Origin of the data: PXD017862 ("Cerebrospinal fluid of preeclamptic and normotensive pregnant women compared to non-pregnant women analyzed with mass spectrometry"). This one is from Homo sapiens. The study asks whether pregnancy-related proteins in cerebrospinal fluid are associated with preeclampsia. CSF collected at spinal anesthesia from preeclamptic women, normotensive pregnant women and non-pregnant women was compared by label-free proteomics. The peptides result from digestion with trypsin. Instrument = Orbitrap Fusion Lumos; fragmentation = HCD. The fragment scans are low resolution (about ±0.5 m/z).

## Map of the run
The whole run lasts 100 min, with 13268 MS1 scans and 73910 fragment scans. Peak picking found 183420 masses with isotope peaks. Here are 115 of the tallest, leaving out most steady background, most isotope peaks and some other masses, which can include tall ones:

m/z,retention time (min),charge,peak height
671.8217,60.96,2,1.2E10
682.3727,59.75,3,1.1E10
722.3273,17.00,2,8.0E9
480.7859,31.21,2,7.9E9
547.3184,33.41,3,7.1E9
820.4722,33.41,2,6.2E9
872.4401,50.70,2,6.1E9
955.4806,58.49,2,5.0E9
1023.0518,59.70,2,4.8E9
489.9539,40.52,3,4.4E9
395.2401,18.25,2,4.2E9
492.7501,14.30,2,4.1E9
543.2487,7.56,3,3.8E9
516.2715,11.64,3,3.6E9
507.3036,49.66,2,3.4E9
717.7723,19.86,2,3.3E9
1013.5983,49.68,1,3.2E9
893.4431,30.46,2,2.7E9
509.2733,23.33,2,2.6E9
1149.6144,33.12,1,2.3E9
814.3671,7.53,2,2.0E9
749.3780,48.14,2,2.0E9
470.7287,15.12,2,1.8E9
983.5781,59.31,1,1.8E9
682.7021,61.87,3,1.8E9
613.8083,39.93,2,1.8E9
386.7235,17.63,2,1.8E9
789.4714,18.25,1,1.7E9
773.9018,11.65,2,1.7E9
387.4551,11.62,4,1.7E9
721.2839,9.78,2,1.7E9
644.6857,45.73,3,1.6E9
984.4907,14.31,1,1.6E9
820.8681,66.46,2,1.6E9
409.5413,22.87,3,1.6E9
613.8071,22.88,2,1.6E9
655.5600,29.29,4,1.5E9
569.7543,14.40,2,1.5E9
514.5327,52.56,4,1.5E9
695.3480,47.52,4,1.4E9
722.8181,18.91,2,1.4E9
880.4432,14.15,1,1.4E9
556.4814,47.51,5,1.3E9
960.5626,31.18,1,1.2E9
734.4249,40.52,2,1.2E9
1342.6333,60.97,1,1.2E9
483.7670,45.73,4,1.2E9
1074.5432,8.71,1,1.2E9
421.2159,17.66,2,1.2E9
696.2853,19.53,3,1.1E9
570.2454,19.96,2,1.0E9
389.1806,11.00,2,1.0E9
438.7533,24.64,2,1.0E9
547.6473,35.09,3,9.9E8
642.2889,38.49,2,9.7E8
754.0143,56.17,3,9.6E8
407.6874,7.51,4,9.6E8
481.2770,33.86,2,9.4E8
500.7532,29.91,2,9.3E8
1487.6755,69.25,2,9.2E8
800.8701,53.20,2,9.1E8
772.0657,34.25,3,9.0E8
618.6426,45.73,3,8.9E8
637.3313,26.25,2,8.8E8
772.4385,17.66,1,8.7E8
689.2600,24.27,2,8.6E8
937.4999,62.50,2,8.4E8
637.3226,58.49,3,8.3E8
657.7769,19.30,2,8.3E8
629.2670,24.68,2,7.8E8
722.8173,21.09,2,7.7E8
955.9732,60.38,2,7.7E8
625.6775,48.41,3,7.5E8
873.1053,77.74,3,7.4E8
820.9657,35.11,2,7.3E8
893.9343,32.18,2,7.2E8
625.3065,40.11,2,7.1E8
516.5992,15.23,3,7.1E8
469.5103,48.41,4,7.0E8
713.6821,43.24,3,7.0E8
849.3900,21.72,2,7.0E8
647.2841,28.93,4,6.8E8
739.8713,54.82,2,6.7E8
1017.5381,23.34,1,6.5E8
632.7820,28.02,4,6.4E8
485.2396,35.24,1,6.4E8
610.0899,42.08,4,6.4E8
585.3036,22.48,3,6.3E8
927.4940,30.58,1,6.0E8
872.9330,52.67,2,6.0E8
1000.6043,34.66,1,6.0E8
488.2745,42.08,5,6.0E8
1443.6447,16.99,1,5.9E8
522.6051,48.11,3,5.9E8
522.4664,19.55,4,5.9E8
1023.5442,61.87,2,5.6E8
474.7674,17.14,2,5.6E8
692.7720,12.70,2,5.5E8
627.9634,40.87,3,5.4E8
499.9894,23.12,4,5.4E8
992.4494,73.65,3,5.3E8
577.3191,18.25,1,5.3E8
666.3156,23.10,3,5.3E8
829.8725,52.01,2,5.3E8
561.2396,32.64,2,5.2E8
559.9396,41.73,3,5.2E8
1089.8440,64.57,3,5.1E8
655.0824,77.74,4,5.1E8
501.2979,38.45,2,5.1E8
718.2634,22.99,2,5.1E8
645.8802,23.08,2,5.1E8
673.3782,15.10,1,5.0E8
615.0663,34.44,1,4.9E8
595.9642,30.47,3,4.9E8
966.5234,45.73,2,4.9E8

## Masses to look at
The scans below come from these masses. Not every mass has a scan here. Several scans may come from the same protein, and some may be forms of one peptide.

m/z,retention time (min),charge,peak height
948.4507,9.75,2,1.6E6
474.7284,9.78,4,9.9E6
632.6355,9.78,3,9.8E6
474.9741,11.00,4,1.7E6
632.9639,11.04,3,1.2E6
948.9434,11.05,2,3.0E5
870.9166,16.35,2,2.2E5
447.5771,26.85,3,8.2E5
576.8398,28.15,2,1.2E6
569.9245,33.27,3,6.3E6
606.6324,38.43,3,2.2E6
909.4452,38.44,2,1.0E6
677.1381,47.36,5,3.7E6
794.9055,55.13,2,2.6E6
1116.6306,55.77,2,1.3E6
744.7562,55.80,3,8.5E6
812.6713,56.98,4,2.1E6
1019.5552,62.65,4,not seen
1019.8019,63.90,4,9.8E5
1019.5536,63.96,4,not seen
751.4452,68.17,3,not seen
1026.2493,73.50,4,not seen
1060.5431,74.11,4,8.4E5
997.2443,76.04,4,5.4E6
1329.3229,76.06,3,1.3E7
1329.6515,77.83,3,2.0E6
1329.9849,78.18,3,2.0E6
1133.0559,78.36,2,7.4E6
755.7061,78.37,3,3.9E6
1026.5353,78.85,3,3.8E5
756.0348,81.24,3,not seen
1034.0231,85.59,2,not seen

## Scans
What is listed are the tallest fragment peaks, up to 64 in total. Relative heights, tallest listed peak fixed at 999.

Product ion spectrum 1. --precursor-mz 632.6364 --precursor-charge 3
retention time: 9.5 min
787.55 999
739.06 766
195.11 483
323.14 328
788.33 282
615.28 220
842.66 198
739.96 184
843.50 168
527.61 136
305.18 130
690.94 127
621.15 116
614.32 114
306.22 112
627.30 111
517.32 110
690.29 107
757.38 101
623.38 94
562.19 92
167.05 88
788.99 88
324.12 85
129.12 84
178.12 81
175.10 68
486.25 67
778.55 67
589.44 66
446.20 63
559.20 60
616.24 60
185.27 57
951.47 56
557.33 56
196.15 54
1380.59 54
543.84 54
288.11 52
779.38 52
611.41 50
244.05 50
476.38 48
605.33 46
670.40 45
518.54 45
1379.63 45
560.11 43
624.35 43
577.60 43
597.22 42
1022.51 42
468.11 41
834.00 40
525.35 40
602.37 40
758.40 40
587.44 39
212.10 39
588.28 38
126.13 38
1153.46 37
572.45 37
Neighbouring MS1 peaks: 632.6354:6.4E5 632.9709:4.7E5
Sequence: GHQPPPEMAGHSLASSHR
Match confidence: secure
Also possible: none
Assignments:
mz,ion
175.10,y1
486.25,y4
557.33,y5
757.38,y7
951.47,y9
476.38,y9^2+
1022.51,y10
1153.46,y11
1379.63,y13
690.29,y13^2+
739.06,y14^2+
787.55,y15^2+
195.11,b2
323.14,b3
517.32,b5
614.32,b6
778.55,y15-H2O^2+
842.66,y16-H2O^2+
178.12,b2-NH3
305.18,b3-H2O
597.22,b6-NH3
167.05,a2
758.40,y7 iso1

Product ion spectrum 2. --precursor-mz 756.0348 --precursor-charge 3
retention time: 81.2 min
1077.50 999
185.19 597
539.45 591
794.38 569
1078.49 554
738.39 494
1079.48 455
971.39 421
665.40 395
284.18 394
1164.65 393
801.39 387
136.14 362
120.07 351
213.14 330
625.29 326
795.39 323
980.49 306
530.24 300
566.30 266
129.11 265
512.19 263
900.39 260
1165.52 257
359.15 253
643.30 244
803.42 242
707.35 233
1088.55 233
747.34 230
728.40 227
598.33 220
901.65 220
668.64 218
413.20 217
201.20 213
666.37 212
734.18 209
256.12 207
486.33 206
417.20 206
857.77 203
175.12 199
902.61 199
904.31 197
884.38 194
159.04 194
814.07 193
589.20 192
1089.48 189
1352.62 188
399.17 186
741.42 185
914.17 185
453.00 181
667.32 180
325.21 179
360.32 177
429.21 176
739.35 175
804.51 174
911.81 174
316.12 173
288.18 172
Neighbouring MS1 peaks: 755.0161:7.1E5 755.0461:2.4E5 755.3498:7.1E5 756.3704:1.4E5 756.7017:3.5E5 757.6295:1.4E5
Sequence: IVEGSDAEIGMSPWQ[Deamidated]VMLFR
Match confidence: secure
Also possible: none
Assignments:
mz,ion
175.12,y1
566.30,y4
665.40,y5
794.38,y6
980.49,y7
1077.50,y8
539.45,y8^2+
1164.65,y9
1352.62,y11
213.14,b2
399.17,b4
971.39,b10
417.20,y3-H2O
185.19,a2
486.33,b5 or b10^2+
801.39,b8 or b15^2+
120.07,immonium F
159.04,immonium W
666.37,y5 iso1
795.39,y6 iso1
1078.49,y8 iso1
1165.52,y9 iso1

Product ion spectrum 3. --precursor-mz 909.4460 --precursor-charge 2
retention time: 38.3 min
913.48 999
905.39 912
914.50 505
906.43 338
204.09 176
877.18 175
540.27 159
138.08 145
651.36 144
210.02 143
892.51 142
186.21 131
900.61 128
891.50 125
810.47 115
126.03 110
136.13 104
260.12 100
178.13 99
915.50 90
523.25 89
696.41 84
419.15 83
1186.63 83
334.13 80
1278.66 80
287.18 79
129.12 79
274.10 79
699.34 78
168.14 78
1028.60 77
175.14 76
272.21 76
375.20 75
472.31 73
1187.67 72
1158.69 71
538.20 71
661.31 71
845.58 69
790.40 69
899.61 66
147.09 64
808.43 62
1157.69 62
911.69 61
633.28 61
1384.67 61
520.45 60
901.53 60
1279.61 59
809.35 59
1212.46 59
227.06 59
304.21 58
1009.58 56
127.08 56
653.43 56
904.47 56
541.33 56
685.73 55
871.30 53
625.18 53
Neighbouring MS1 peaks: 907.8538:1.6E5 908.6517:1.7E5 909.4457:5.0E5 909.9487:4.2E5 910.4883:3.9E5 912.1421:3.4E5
Sequence: FRDLEEDPYLPGNPR
Match confidence: secure
Also possible: none
Assignments:
mz,ion
175.14,y1
272.21,y2
540.27,y5
653.43,y6
913.48,y8
1028.60,y9
1157.69,y10
304.21,b2
419.15,b3
661.31,b5
790.40,b6
905.39,b7
1278.66,b10
523.25,y5-NH3
287.18,b2-NH3
633.28,a5
900.61,precursor-H2O^2+
136.13,immonium Y
541.33,y5 iso1
906.43,b7 iso1
914.50,y8 iso1
1279.61,b10 iso1

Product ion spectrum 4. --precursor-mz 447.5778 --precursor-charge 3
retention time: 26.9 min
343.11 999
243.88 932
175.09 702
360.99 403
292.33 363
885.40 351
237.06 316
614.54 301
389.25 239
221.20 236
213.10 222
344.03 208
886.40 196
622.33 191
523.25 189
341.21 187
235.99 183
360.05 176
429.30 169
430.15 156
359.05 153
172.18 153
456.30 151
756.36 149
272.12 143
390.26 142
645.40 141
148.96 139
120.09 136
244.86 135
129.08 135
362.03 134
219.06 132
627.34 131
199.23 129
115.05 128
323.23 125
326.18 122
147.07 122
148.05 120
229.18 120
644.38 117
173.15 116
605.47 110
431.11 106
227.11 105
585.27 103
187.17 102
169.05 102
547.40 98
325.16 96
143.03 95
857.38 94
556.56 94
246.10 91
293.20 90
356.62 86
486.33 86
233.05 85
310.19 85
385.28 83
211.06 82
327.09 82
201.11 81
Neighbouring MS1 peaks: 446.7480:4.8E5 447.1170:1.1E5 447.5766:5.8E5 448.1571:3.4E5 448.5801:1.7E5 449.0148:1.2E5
Sequence: IDRLEQ[Deamidated]ELPAR
Match confidence: secure
Also possible: none
Assignments:
mz,ion
175.09,y1
246.10,y2
343.11,y3
456.30,y4
585.27,y5
614.54,y10^2+
385.28,b3
627.34,b5
756.36,b6
885.40,b7
325.16,y3-H2O
326.18,y3-NH3
211.06,b2-H2O
201.11,a2
886.40,b7 iso1

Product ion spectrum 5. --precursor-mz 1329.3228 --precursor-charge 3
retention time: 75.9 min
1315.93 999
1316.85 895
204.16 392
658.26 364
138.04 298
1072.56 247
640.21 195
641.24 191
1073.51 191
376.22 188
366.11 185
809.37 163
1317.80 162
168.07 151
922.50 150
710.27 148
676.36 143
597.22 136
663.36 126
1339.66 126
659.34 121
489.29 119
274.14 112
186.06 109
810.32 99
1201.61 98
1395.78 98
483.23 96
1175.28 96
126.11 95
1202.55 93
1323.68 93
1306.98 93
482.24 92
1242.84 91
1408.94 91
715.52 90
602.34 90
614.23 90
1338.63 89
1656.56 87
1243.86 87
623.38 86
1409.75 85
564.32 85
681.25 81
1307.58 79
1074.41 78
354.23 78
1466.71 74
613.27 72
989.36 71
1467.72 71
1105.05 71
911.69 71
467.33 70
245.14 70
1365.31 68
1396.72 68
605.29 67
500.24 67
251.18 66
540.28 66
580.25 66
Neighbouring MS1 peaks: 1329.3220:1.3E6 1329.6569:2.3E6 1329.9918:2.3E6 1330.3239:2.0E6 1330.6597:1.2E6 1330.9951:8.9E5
Sequence: SSGTGQGTPFSYSVPGQANEIVLLEAGHEPMELLINDK
Match confidence: probable
Also possible: none
Assignments:
mz,ion
376.22,y3
489.29,y4
602.34,y5
715.52,y6
1072.56,y9
1201.61,y10
1395.78,y12
1466.71,y13
911.69,y16^2+
1315.93,y24^2+
1365.31,y25^2+
1408.94,y26^2+
676.36,b8
500.24,b6-H2O
658.26,b8-H2O
989.36,b11-H2O
1339.66,b14-NH3
204.16,a3
1338.63,y11 or b14-H2O
1323.68,precursor-H2O^3+
1073.51,y9 iso1
1202.55,y10 iso1
1396.72,y12 iso1
1467.72,y13 iso1

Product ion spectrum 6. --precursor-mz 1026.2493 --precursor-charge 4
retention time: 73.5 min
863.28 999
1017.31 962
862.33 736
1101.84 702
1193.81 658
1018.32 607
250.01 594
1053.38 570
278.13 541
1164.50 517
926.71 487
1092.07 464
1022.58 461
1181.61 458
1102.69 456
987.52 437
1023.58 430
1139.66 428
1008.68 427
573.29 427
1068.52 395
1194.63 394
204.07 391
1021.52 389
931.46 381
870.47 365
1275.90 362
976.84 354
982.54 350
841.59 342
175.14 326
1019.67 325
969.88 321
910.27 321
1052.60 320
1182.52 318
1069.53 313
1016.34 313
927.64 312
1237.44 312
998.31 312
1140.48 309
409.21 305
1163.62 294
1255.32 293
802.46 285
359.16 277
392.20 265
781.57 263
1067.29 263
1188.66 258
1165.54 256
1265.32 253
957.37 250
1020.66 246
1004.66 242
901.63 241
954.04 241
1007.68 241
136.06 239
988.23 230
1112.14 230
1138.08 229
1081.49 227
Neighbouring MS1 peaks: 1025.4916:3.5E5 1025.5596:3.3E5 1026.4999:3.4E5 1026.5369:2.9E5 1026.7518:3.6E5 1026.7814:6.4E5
Sequence: NYNMYIFPVHWQFGQ[Deamidated]LDQHPIDGYLSHTELAPLR picked at isotope +1
Match confidence: outside chance
Also possible: NYNMYIFPVHWQFGQLDQ[Deamidated]HPIDGYLSHTELAPLR picked at isotope +1 (outside chance); NYNMYIFPVHWQFGQ[Deamidated]LDQ[Deamidated]HPIDGYLSHTELAPLR (outside chance)
Assignments, assuming the first:
mz,ion
175.14,y1
841.59,y15^2+
987.52,y25^3+
1052.60,y27^3+
1193.81,y30^3+
1237.44,y31^3+
278.13,b2
392.20,b3
250.01,a2
781.57,y7-H2O or b6-H2O
1101.84,y28^3+ or b27^3+
1021.52,precursor-H2O^4+
136.06,immonium Y

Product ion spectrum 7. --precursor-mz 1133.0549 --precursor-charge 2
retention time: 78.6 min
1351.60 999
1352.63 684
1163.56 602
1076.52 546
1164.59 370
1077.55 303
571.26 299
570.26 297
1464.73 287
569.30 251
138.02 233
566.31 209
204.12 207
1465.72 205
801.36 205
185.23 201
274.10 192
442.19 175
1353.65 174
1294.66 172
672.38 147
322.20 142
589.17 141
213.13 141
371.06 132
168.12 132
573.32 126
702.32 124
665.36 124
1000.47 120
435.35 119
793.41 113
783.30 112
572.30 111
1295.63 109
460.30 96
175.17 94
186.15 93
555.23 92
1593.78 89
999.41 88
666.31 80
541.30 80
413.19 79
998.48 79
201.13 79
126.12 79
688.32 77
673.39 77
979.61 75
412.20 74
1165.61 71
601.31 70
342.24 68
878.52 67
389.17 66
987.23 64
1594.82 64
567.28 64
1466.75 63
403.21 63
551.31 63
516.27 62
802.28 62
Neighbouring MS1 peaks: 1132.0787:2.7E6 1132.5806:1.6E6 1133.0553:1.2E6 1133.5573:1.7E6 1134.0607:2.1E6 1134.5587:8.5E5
Compared with scan 2, the neutral mass is about 0.99 Da lighter. Shared peaks include that scan's b2, y1, y4 and y5.
Sequence: IVEGSDAEIGMSPWQVMLFR
Match confidence: secure
Also possible: none
Assignments:
mz,ion
175.17,y1
322.20,y2
435.35,y3
566.31,y4
665.36,y5
793.41,y6
979.61,y7
1076.52,y8
1163.56,y9
1294.66,y10
1351.60,y11
1464.73,y12
1593.78,y13
213.13,b2
342.24,b3
601.31,b6
672.38,b7
801.36,b8
783.30,b8-H2O
185.23,a2
573.32,a6
567.28,y4 iso1
673.39,b7 iso1
802.28,b8 iso1
1077.55,y8 iso1
1164.59,y9 iso1
1295.63,y10 iso1
1352.63,y11 iso1
1465.72,y12 iso1
1594.82,y13 iso1

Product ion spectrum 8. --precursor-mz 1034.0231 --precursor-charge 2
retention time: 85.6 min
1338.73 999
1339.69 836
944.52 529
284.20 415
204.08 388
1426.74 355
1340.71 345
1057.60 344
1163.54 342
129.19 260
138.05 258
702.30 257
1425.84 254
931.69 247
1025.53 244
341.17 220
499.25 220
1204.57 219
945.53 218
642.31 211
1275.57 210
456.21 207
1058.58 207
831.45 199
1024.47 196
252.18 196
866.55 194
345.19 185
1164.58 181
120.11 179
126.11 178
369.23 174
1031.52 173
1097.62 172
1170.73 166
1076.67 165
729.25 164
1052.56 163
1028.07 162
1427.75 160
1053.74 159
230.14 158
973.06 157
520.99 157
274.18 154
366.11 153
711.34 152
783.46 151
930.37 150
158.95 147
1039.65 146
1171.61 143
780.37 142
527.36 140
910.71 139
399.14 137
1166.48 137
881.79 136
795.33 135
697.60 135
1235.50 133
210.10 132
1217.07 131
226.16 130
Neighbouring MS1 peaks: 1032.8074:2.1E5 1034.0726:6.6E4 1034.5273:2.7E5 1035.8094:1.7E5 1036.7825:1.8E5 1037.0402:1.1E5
Sequence: ADGPWDSPALILELEDAVR
Match confidence: secure
Also possible: none
Assignments:
mz,ion
274.18,y2
345.19,y3
702.30,y6
831.45,y7
944.52,y8
1057.60,y9
1170.73,y10
1338.73,y12
1425.84,y13
341.17,b4
527.36,b5
642.31,b6
729.25,b7
226.16,b3-H2O
711.34,b7-H2O
499.25,a5
945.53,y8 iso1
1058.58,y9 iso1
1171.61,y10 iso1
1339.69,y12 iso1

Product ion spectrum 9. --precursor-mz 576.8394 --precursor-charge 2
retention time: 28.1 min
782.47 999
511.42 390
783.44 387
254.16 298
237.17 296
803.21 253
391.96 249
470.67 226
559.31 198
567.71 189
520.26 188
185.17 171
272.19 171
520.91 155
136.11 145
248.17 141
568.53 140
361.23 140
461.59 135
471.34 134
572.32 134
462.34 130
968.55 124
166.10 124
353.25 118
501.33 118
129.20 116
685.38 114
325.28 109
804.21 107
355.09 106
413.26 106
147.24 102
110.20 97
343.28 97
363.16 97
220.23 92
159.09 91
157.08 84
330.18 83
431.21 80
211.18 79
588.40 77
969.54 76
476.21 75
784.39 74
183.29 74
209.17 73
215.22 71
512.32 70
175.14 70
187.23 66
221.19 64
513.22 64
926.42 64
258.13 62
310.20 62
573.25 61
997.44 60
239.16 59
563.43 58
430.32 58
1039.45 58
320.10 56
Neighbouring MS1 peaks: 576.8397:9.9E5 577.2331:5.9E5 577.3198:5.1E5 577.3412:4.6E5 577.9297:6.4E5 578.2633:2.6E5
Sequence: IASVPLAASPAR
Match confidence: secure
Also possible: none
Assignments:
mz,ion
175.14,y1
430.32,y4
501.33,y5
572.32,y6
685.38,y7
782.47,y8
391.96,y8^2+
968.55,y10
520.26,y11^2+
185.17,b2
272.19,b3
325.28,y3-H2O
413.26,y4-NH3
511.42,y11-H2O^2+
254.16,b3-H2O
353.25,b4-H2O
563.43,b6-H2O
157.08,y1-H2O or a2
343.28,y3 or a4
567.71,precursor-H2O^2+
573.25,y6 iso1
783.44,y8 iso1
969.54,y10 iso1

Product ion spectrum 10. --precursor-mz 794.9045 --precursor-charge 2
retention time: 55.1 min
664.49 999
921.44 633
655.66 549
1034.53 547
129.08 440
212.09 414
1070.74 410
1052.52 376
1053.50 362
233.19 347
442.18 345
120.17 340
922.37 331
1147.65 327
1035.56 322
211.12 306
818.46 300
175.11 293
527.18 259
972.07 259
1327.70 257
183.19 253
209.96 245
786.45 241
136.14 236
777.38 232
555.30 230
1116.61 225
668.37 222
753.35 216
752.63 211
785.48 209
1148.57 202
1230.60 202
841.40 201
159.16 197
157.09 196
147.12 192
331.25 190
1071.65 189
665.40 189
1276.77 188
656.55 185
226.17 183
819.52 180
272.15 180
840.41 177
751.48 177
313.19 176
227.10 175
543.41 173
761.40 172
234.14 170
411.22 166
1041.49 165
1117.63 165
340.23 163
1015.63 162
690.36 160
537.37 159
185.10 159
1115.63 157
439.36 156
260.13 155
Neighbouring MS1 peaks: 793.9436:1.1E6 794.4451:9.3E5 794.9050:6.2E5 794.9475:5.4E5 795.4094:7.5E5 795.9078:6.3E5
Sequence: SPQELLCGASLISDR
Match confidence: secure
Also possible: none
Assignments:
mz,ion
175.11,y1
690.36,y6
761.40,y7
818.46,y8
921.44,y9
1034.53,y10
1147.65,y11
1276.77,y12
751.48,y14^2+
185.10,b2
313.19,b3
442.18,b4
555.30,b5
668.37,b6
272.15,y2-H2O
753.35,b7-H2O
527.18,a5
157.09,a2 or y1-H2O
819.52,y8 iso1
922.37,y9 iso1
1035.56,y10 iso1
1148.57,y11 iso1

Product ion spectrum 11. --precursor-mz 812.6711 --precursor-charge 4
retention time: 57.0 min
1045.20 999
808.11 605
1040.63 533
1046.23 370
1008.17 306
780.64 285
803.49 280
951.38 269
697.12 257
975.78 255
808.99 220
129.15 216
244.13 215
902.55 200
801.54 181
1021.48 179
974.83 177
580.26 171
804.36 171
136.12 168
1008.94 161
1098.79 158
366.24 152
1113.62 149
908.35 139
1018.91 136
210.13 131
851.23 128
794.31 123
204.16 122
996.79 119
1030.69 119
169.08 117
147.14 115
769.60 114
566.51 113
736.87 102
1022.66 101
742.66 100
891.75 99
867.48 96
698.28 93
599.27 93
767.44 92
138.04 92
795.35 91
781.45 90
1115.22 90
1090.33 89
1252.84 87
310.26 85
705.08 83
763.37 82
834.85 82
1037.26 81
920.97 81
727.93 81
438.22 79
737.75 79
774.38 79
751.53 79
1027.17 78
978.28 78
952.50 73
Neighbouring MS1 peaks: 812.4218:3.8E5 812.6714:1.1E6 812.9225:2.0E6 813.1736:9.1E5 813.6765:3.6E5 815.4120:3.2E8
Sequence: KPVAFSDYIHPVC[Carbamidomethyl]LPDRETAASLLQAGYK picked at isotope +1
Match confidence: favoured
Also possible: KPVAFSDYIHPVC[Carbamidomethyl]LPDRETAASLLQ[Deamidated]AGYK (outside chance)
Assignments, assuming the first:
mz,ion
147.14,y1
310.26,y2
438.22,y4
996.79,y18^2+
1045.20,y19^2+
697.12,y19^3+
780.64,y21^3+
834.85,y22^3+
951.38,y25^3+
1008.17,y27^3+
1040.63,y28^3+
908.35,b8
774.38,y7-H2O
801.54,y15-H2O^2+
742.66,y20^3+ or b19^3+
1021.48,y10 or b9
1113.62,y20^2+ or b19^2+
808.11,precursor-H2O^4+
136.12,immonium Y

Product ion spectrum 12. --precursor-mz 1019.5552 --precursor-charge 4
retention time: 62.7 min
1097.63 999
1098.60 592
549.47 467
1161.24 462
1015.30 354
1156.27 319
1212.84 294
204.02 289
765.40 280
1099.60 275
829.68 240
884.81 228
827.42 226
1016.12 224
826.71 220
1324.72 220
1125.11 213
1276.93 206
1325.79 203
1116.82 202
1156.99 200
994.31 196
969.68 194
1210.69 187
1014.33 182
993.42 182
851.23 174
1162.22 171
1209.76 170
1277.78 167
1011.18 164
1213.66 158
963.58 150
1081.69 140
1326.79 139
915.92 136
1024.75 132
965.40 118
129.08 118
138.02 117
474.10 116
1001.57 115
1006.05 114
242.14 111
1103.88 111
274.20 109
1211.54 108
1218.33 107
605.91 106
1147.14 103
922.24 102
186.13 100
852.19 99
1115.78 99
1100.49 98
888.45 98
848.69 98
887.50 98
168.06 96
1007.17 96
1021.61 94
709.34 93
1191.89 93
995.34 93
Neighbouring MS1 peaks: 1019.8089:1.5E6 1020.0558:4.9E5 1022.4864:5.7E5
Sequence: VTGWGNLKETWTANVGKGQPSVLQ[Deamidated]VVNLPIVERPVC[Carbamidomethyl]K
Match confidence: outside chance
Also possible: VTGWGNLKETWTANVGKGQPSVLQVVN[Deamidated]LPIVERPVC[Carbamidomethyl]K (outside chance); VTGWGNLKETWTANVGKGQPSVLQVVNLPIVERPVC[Carbamidomethyl]K picked at isotope +1 (outside chance)
Assignments, assuming the first:
mz,ion
887.50,y7
1097.63,y9
549.47,y9^2+
1210.69,y10
605.91,y10^2+
1324.72,y11
826.71,y14^2+
1024.75,y18^2+
1209.76,y22^2+
829.68,b15^2+
922.24,b17^2+
709.34,b20^3+
1156.27,b22^2+
1212.84,b23^2+
1191.89,b33^3+
129.08,y1-H2O
1147.14,b22-H2O^2+
1116.82,y30^3+ or y20^2+
1015.30,precursor-H2O^4+
1098.60,y9 iso1
1211.54,y10 iso1
1325.79,y11 iso1

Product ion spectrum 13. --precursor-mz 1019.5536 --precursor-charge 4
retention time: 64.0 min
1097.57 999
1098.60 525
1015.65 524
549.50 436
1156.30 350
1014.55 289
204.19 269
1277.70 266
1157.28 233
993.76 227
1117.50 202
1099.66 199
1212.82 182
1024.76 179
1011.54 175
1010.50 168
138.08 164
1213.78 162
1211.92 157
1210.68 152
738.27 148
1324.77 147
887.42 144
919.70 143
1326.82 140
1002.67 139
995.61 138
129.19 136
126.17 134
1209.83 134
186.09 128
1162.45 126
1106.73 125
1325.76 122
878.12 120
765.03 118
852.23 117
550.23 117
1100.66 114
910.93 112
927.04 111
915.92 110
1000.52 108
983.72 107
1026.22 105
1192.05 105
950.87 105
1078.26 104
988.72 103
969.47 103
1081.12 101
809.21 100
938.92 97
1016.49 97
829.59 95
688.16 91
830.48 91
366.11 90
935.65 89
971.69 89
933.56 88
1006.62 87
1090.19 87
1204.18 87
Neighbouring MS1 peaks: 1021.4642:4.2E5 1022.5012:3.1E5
Sequence: VTGWGNLKETWTANVGKGQPSVLQ[Deamidated]VVNLPIVERPVC[Carbamidomethyl]K
Match confidence: uncertain
Also possible: VTGWGNLKETWTANVGKGQPSVLQVVN[Deamidated]LPIVERPVC[Carbamidomethyl]K (outside chance); VTGWGNLKETWTANVGKGQPSVLQVVNLPIVERPVC[Carbamidomethyl]K picked at isotope +1 (outside chance)
Assignments, assuming the first:
mz,ion
887.42,y7
1000.52,y8
1097.57,y9
549.50,y9^2+
1210.68,y10
1324.77,y11
1024.76,y18^2+
1117.50,y20^2+
1209.83,y22^2+
878.12,y24^3+
829.59,b15^2+
950.87,b18^2+
1014.55,b19^2+
1106.73,b21^2+
738.27,b21^3+
1156.30,b22^2+
1212.82,b23^2+
1326.82,b25^2+
993.76,b28^3+
1098.60,y9 iso1
1325.76,y11 iso1

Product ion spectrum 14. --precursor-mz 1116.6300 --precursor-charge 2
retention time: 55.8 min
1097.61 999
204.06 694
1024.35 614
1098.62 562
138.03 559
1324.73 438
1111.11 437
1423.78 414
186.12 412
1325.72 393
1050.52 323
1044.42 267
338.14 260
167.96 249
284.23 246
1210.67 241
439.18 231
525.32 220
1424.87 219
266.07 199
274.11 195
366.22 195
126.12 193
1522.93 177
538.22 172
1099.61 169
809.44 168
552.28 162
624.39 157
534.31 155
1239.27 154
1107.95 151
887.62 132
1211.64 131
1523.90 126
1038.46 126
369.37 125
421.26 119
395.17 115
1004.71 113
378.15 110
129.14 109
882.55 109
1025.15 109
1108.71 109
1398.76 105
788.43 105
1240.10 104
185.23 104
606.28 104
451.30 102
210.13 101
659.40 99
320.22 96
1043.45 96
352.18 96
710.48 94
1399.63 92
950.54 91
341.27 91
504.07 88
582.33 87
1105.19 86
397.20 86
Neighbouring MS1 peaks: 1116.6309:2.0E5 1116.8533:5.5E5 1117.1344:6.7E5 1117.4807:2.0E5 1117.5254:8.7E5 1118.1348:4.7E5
Sequence: GQPSVLQVVNLPIVERPVC[Carbamidomethyl]K
Match confidence: secure
Also possible: none
Assignments:
mz,ion
659.40,y5
788.43,y6
1097.61,y9
1210.67,y10
1324.73,y11
1423.78,y12
1522.93,y13
882.55,y15^2+
1024.35,y18^2+
186.12,b2
582.33,b6
710.48,b7
809.44,b8
129.14,y1-H2O
266.07,b3-NH3
352.18,b4-H2O
451.30,b5-H2O
1107.95,precursor-H2O^2+
1098.62,y9 iso1
1211.64,y10 iso1
1325.72,y11 iso1
1424.87,y12 iso1
1523.90,y13 iso1

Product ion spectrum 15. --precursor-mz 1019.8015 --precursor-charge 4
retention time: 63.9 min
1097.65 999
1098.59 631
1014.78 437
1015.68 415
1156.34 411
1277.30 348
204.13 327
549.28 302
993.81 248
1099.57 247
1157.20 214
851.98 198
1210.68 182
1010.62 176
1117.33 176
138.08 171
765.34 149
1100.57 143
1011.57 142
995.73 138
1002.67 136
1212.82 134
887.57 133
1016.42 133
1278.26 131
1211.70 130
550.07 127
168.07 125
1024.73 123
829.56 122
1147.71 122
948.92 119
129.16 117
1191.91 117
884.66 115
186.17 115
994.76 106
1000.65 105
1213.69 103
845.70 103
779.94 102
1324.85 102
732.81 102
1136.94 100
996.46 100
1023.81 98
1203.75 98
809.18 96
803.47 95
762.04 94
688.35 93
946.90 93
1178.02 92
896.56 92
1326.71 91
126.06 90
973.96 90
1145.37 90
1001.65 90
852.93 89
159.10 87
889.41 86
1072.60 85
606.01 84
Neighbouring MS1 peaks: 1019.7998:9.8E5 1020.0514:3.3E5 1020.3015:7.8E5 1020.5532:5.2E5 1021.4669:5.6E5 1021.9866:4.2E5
Sequence: VTGWGNLKETWTANVGKGQPSVLQVVN[Deamidated]LPIVERPVC[Carbamidomethyl]K picked at isotope +1
Match confidence: uncertain
Also possible: VTGWGNLKETWTAN[Deamidated]VGKGQPSVLQVVNLPIVERPVC[Carbamidomethyl]K picked at isotope +1 (outside chance); VTGWGNLKETWTANVGKGQ[Deamidated]PSVLQ[Deamidated]VVNLPIVERPVC[Carbamidomethyl]K (outside chance)
Assignments, assuming the first:
mz,ion
887.57,y7
1000.65,y8
1097.65,y9
549.28,y9^2+
1210.68,y10
606.01,y10^2+
1024.73,y18^2+
1117.33,y20^2+
779.94,b14^2+
829.56,b15^2+
1014.78,b19^2+
1156.34,b22^2+
1212.82,b23^2+
884.66,b25^3+
993.81,b28^3+
1191.91,b33^3+
129.16,y1-H2O
1203.75,b23-H2O^2+
159.10,immonium W
1098.59,y9 iso1
1211.70,y10 iso1

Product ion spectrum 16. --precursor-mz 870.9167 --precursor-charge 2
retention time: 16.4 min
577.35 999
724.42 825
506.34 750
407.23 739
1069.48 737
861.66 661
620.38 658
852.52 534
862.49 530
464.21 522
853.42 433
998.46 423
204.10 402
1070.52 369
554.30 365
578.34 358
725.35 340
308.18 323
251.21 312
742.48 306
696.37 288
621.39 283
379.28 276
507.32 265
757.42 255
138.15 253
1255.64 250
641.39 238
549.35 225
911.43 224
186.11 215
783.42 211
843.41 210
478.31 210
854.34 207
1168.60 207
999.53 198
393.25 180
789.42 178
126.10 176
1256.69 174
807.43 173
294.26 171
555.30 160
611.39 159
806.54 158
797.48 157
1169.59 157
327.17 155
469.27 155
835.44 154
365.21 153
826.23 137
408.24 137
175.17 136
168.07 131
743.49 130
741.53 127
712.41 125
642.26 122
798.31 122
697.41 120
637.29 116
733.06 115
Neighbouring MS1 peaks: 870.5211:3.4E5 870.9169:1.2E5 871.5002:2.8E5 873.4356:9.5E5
Sequence: GGADNASVASGAAASPGPQR
Match confidence: secure
Also possible: none
Assignments:
mz,ion
175.17,y1
554.30,y5
641.39,y6
712.41,y7
783.42,y8
911.43,y10
998.46,y11
1069.48,y12
1168.60,y13
1255.64,y14
186.11,b3
168.07,b3-H2O
469.27,b6-NH3
861.66,precursor-H2O^2+
642.26,y6 iso1
999.53,y11 iso1
1070.52,y12 iso1
1169.59,y13 iso1
1256.69,y14 iso1

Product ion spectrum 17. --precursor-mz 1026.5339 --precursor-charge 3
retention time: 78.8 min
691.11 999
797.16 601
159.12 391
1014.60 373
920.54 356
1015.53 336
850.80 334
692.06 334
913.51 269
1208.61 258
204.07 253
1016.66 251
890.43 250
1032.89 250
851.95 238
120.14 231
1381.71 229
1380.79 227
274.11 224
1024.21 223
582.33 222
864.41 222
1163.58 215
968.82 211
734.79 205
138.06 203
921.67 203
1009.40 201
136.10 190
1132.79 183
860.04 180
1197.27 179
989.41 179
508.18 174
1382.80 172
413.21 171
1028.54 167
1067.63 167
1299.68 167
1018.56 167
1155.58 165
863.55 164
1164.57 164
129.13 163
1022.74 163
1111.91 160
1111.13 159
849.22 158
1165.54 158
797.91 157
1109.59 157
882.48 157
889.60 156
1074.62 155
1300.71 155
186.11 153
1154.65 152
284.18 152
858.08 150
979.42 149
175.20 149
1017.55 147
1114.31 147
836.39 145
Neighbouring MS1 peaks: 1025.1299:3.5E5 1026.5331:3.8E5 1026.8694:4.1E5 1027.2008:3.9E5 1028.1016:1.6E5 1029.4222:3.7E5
Sequence: RLEVTWQTPSTWPDPESFPLKFFLR
Match confidence: probable
Also possible: none
Assignments:
mz,ion
175.20,y1
582.33,y4
920.54,y7
1067.63,y8
1154.65,y9
1380.79,y11
691.11,y11^2+
797.16,y13^2+
1032.89,y17^2+
913.51,b7
1014.60,b8
1299.68,b11
129.13,a1
120.14,immonium F
159.12,immonium W
921.67,y7 iso1
1300.71,b11 iso1
1381.71,y11 iso1

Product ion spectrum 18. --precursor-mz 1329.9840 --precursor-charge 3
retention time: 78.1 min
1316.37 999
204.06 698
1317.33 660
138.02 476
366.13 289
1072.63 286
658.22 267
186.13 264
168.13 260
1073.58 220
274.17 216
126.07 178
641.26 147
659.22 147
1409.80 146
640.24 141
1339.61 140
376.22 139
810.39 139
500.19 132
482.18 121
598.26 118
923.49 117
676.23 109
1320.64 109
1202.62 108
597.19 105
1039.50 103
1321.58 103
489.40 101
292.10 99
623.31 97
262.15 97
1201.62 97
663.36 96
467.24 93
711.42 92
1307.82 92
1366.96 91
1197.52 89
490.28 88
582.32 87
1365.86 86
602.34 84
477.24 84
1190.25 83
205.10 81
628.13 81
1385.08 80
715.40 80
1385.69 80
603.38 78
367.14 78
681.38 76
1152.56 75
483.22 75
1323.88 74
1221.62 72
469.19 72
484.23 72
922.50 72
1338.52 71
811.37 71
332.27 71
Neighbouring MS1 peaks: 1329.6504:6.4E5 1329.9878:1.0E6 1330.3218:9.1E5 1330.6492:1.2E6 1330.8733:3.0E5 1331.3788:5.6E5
Sequence: SSGTGQGTPFSYSVPGQAN[Deamidated]EIVLLEAGHEPMELLINDK picked at isotope +1
Match confidence: probable
Also possible: SSGTGQGTPFSYSVPGQ[Deamidated]AN[Deamidated]EIVLLEAGHEPMELLINDK (outside chance)
Assignments, assuming the first:
mz,ion
262.15,y2
376.22,y3
489.40,y4
602.34,y5
715.40,y6
1072.63,y9
1201.62,y10
1316.37,y24^2+
1365.86,y25^2+
676.23,b8
1320.64,y11-H2O
500.19,b6-H2O
658.22,b8-H2O
1152.56,b12-H2O
1339.61,b14-NH3
204.06,a3
1323.88,precursor-H2O^3+
659.22,b8-H2O iso1
1073.58,y9 iso1
1321.58,y11-H2O iso1

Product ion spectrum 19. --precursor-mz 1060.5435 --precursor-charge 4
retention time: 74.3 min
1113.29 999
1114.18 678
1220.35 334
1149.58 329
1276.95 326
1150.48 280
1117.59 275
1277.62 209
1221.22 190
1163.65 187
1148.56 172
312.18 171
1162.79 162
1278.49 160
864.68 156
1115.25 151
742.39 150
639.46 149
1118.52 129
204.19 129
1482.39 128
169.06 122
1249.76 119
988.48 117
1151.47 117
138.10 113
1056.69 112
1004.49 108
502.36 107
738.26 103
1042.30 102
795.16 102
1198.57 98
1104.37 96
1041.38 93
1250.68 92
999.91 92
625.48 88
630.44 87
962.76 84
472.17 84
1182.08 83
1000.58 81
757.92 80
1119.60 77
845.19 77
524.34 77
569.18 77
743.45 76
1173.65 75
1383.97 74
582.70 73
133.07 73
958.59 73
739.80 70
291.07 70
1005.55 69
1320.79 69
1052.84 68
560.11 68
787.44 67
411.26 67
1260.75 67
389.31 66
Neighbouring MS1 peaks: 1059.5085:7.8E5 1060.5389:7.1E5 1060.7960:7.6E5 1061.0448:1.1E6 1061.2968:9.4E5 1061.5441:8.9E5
Sequence: GPDGELHANLLC[Carbamidomethyl]PVDVLDVPEGTLPDKQSTEQAIQLLEK
Match confidence: secure
Also possible: none
Assignments:
mz,ion
502.36,y4
630.44,y5
864.68,y15^2+
1113.29,y20^2+
1162.79,y21^2+
1220.35,y22^2+
1276.95,y23^2+
1383.97,y25^2+
569.18,b6
1004.49,b10
1117.59,b11
1277.62,b12
639.46,b12^2+
795.16,b15^2+
958.59,b18^2+
1056.69,b20^2+
1149.58,b22^2+
1260.75,b12-NH3
988.48,y27^3+ or b28-H2O^3+
1005.55,b10 iso1
1118.52,b11 iso1
1278.49,b12 iso1

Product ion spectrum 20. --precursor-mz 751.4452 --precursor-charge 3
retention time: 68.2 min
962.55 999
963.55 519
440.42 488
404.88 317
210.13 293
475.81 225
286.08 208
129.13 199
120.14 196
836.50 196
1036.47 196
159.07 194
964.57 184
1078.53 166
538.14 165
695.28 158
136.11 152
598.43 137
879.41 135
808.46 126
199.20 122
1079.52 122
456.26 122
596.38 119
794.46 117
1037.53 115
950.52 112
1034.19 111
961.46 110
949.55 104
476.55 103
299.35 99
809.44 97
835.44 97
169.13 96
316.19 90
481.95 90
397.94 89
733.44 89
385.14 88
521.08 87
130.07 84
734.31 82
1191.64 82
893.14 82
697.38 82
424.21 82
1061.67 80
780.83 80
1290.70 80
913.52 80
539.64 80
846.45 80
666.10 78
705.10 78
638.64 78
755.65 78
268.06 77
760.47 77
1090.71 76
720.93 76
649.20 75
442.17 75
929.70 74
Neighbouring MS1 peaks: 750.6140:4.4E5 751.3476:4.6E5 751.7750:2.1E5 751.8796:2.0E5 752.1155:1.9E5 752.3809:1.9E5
Sequence: ARLDPAALAAQLVPAPVPAAALR
Match confidence: probable
Also possible: none
Assignments:
mz,ion
598.43,y6
697.38,y7
794.46,y8
397.94,y8^2+
962.55,y10
481.95,y10^2+
1061.67,y11
456.26,b4
695.28,b7
808.46,b8
404.88,b8^2+
879.41,b9
440.42,b9^2+
950.52,b10
475.81,b10^2+
1078.53,b11
539.64,b11^2+
1191.64,b12
596.38,b12^2+
1290.70,b13
210.13,b2-H2O
720.93,b15-H2O^2+
963.55,y10 iso1
1079.52,b11 iso1

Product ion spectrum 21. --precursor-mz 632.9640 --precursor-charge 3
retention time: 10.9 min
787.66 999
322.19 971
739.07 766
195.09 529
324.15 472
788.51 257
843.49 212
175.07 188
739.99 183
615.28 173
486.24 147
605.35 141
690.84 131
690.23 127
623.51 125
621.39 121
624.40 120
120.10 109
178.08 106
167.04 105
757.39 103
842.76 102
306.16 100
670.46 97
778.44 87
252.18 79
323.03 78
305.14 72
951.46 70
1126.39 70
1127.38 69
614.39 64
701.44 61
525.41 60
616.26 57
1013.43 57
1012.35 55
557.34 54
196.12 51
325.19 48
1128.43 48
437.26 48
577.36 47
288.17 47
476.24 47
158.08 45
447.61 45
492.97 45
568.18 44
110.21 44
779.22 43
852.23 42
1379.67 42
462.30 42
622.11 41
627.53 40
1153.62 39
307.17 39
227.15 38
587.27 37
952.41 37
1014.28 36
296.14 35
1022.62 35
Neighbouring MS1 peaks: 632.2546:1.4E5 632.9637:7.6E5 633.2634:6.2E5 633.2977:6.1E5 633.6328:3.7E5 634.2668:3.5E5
Relative to scan 1, this peptide measures about 0.98 Da heavier. The peaks in common include scan 1's y9, y9^2+, y10, y11, y13, y13^2+, y14^2+ and y15^2+.
Sequence: GHQ[Deamidated]PPPEMAGHSLASSHR
Match confidence: secure
Also possible: none
Assignments:
mz,ion
175.07,y1
486.24,y4
557.34,y5
670.46,y6
757.39,y7
951.46,y9
476.24,y9^2+
1022.62,y10
1153.62,y11
577.36,y11^2+
1379.67,y13
690.23,y13^2+
739.07,y14^2+
787.66,y15^2+
195.09,b2
324.15,b3
615.28,b6
614.39,b12^2+
158.08,y1-NH3
778.44,y15-H2O^2+
178.08,b2-NH3
306.16,b3-H2O
605.35,b12-H2O^2+
167.04,a2
296.14,a3
587.27,a6
110.21,immonium H
616.26,b6 iso1
952.41,y9 iso1

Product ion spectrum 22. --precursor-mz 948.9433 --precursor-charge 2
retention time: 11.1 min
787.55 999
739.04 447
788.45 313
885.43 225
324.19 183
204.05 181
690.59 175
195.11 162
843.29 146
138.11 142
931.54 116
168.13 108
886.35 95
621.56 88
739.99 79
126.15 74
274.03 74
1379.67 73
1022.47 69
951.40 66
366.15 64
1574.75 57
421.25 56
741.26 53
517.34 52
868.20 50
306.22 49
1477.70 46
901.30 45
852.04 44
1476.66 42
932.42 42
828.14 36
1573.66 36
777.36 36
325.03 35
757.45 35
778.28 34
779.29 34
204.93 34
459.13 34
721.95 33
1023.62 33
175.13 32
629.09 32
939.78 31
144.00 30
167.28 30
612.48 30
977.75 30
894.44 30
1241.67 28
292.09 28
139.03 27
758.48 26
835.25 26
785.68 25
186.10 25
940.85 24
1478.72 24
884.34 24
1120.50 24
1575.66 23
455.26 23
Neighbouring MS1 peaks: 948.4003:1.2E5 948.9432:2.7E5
The same neutral mass as scan 21, at another charge and at about the same time. The peaks in common include scan 21's y1, y7, y9, y10, y13, y13^2+, y14^2+ and y15^2+.
Sequence: GHQ[Deamidated]PPPEMAGHSLASSHR
Match confidence: secure
Also possible: none
Assignments:
mz,ion
175.13,y1
757.45,y7
894.44,y8
951.40,y9
1022.47,y10
1379.67,y13
690.59,y13^2+
1476.66,y14
739.04,y14^2+
787.55,y15^2+
852.04,y16^2+
195.11,b2
324.19,b3
421.25,b4
306.22,b3-H2O
1023.62,y10 iso1
1477.70,y14 iso1

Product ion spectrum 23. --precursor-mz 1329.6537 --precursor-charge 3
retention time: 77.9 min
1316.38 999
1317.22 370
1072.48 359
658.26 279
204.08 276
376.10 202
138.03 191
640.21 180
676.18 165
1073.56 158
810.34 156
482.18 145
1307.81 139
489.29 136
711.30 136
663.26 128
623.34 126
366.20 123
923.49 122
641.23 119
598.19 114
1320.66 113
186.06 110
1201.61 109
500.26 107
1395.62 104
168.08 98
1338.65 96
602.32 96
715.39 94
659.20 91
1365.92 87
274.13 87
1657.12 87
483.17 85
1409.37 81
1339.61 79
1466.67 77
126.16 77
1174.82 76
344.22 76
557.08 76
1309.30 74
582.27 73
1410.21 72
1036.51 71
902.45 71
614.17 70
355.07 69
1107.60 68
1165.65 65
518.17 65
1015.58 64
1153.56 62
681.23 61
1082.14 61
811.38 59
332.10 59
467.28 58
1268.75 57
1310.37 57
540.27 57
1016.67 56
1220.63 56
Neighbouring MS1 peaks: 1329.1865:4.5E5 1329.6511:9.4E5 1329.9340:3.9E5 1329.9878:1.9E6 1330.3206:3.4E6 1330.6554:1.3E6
Sequence: SSGTGQGTPFSYSVPGQ[Deamidated]ANEIVLLEAGHEPMELLINDK
Match confidence: uncertain
Also possible: SSGTGQGTPFSYSVPGQAN[Deamidated]EIVLLEAGHEPMELLINDK (outside chance)
Assignments, assuming the first:
mz,ion
376.10,y3
489.29,y4
602.32,y5
715.39,y6
1072.48,y9
1201.61,y10
1338.65,y11
1395.62,y12
1466.67,y13
1082.14,y19^2+
1174.82,y21^2+
1316.38,y24^2+
1365.92,y25^2+
1409.37,y26^2+
518.17,b6
676.18,b8
1320.66,y11-H2O
1165.65,y21-H2O^2+
557.08,b7-H2O
658.26,b8-H2O
204.08,a3
1073.56,y9 iso1

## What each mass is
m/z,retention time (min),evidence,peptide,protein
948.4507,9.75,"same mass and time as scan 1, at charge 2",GHQPPPEMAGHSLASSHR,CLSTN3
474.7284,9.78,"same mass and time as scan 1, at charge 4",GHQPPPEMAGHSLASSHR,CLSTN3
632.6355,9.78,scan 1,GHQPPPEMAGHSLASSHR,CLSTN3
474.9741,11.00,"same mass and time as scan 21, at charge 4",GHQ[Deamidated]PPPEMAGHSLASSHR,CLSTN3
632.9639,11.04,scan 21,GHQ[Deamidated]PPPEMAGHSLASSHR,CLSTN3
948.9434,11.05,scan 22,GHQ[Deamidated]PPPEMAGHSLASSHR,CLSTN3
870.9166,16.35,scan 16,GGADNASVASGAAASPGPQR,NPTXR
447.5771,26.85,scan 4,IDRLEQ[Deamidated]ELPAR,NPTXR
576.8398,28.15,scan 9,IASVPLAASPAR,NPTXR
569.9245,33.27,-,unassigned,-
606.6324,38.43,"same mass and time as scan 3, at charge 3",FRDLEEDPYLPGNPR,IDS
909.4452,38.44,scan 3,FRDLEEDPYLPGNPR,IDS
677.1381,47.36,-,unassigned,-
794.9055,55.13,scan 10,SPQELLCGASLISDR,F2
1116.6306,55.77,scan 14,GQPSVLQVVNLPIVERPVC[Carbamidomethyl]K,F2
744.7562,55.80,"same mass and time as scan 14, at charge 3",GQPSVLQVVNLPIVERPVC[Carbamidomethyl]K,F2
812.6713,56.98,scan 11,KPVAFSDYIHPVC[Carbamidomethyl]LPDRETAASLLQAGYK picked at isotope +1 (uncertain),F2
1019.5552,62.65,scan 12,VTGWGNLKETWTANVGKGQPSVLQ[Deamidated]VVNLPIVERPVC[Carbamidomethyl]K (only a guess),"F2, if the peptide is right"
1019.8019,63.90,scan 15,VTGWGNLKETWTANVGKGQPSVLQVVN[Deamidated]LPIVERPVC[Carbamidomethyl]K picked at isotope +1 (only a guess),"F2, if the peptide is right"
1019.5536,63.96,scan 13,VTGWGNLKETWTANVGKGQPSVLQ[Deamidated]VVNLPIVERPVC[Carbamidomethyl]K (modification uncertain),F2
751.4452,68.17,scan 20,ARLDPAALAAQLVPAPVPAAALR,-
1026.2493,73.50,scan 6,NYNMYIFPVHWQFGQ[Deamidated]LDQHPIDGYLSHTELAPLR picked at isotope +1 (only a guess),"SPARC, if the peptide is right"
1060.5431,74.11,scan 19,GPDGELHANLLC[Carbamidomethyl]PVDVLDVPEGTLPDKQSTEQAIQLLEK,IDS
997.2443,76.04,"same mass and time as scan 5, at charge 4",SSGTGQGTPFSYSVPGQANEIVLLEAGHEPMELLINDK,NPTXR
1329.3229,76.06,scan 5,SSGTGQGTPFSYSVPGQANEIVLLEAGHEPMELLINDK,NPTXR
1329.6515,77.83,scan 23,SSGTGQGTPFSYSVPGQ[Deamidated]ANEIVLLEAGHEPMELLINDK (only a guess),"NPTXR, if the peptide is right"
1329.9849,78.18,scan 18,SSGTGQGTPFSYSVPGQAN[Deamidated]EIVLLEAGHEPMELLINDK picked at isotope +1 (modification uncertain),NPTXR
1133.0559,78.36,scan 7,IVEGSDAEIGMSPWQVMLFR,F2
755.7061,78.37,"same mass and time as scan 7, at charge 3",IVEGSDAEIGMSPWQVMLFR,F2
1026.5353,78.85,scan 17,RLEVTWQTPSTWPDPESFPLKFFLR,CNTFR
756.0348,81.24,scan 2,IVEGSDAEIGMSPWQ[Deamidated]VMLFR,F2
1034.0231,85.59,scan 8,ADGPWDSPALILELEDAVR,NPTXR

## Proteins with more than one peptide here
- Scans 2, 7, 10, 11, 13 and 14: 5 peptides of Prothrombin (F2, P00734). These scans cover residues 364-383, 385-399, 470-498 and 501-537 of its 622 residues. Scans 12 and 15 may belong here too.
- Scans 3 and 19: 2 peptides of Iduronate 2-sulfatase (IDS, P22304). These scans cover residues 173-211 and 444-458 of its 550 residues.
- Scans 4, 5, 8, 9, 16 and 18: 5 peptides of Neuronal pentraxin receptor (NPTXR, O95502). These scans cover residues 23-34, 38-57, 180-198, 204-214 and 329-366 of its 500 residues. Scan 23 may belong here too.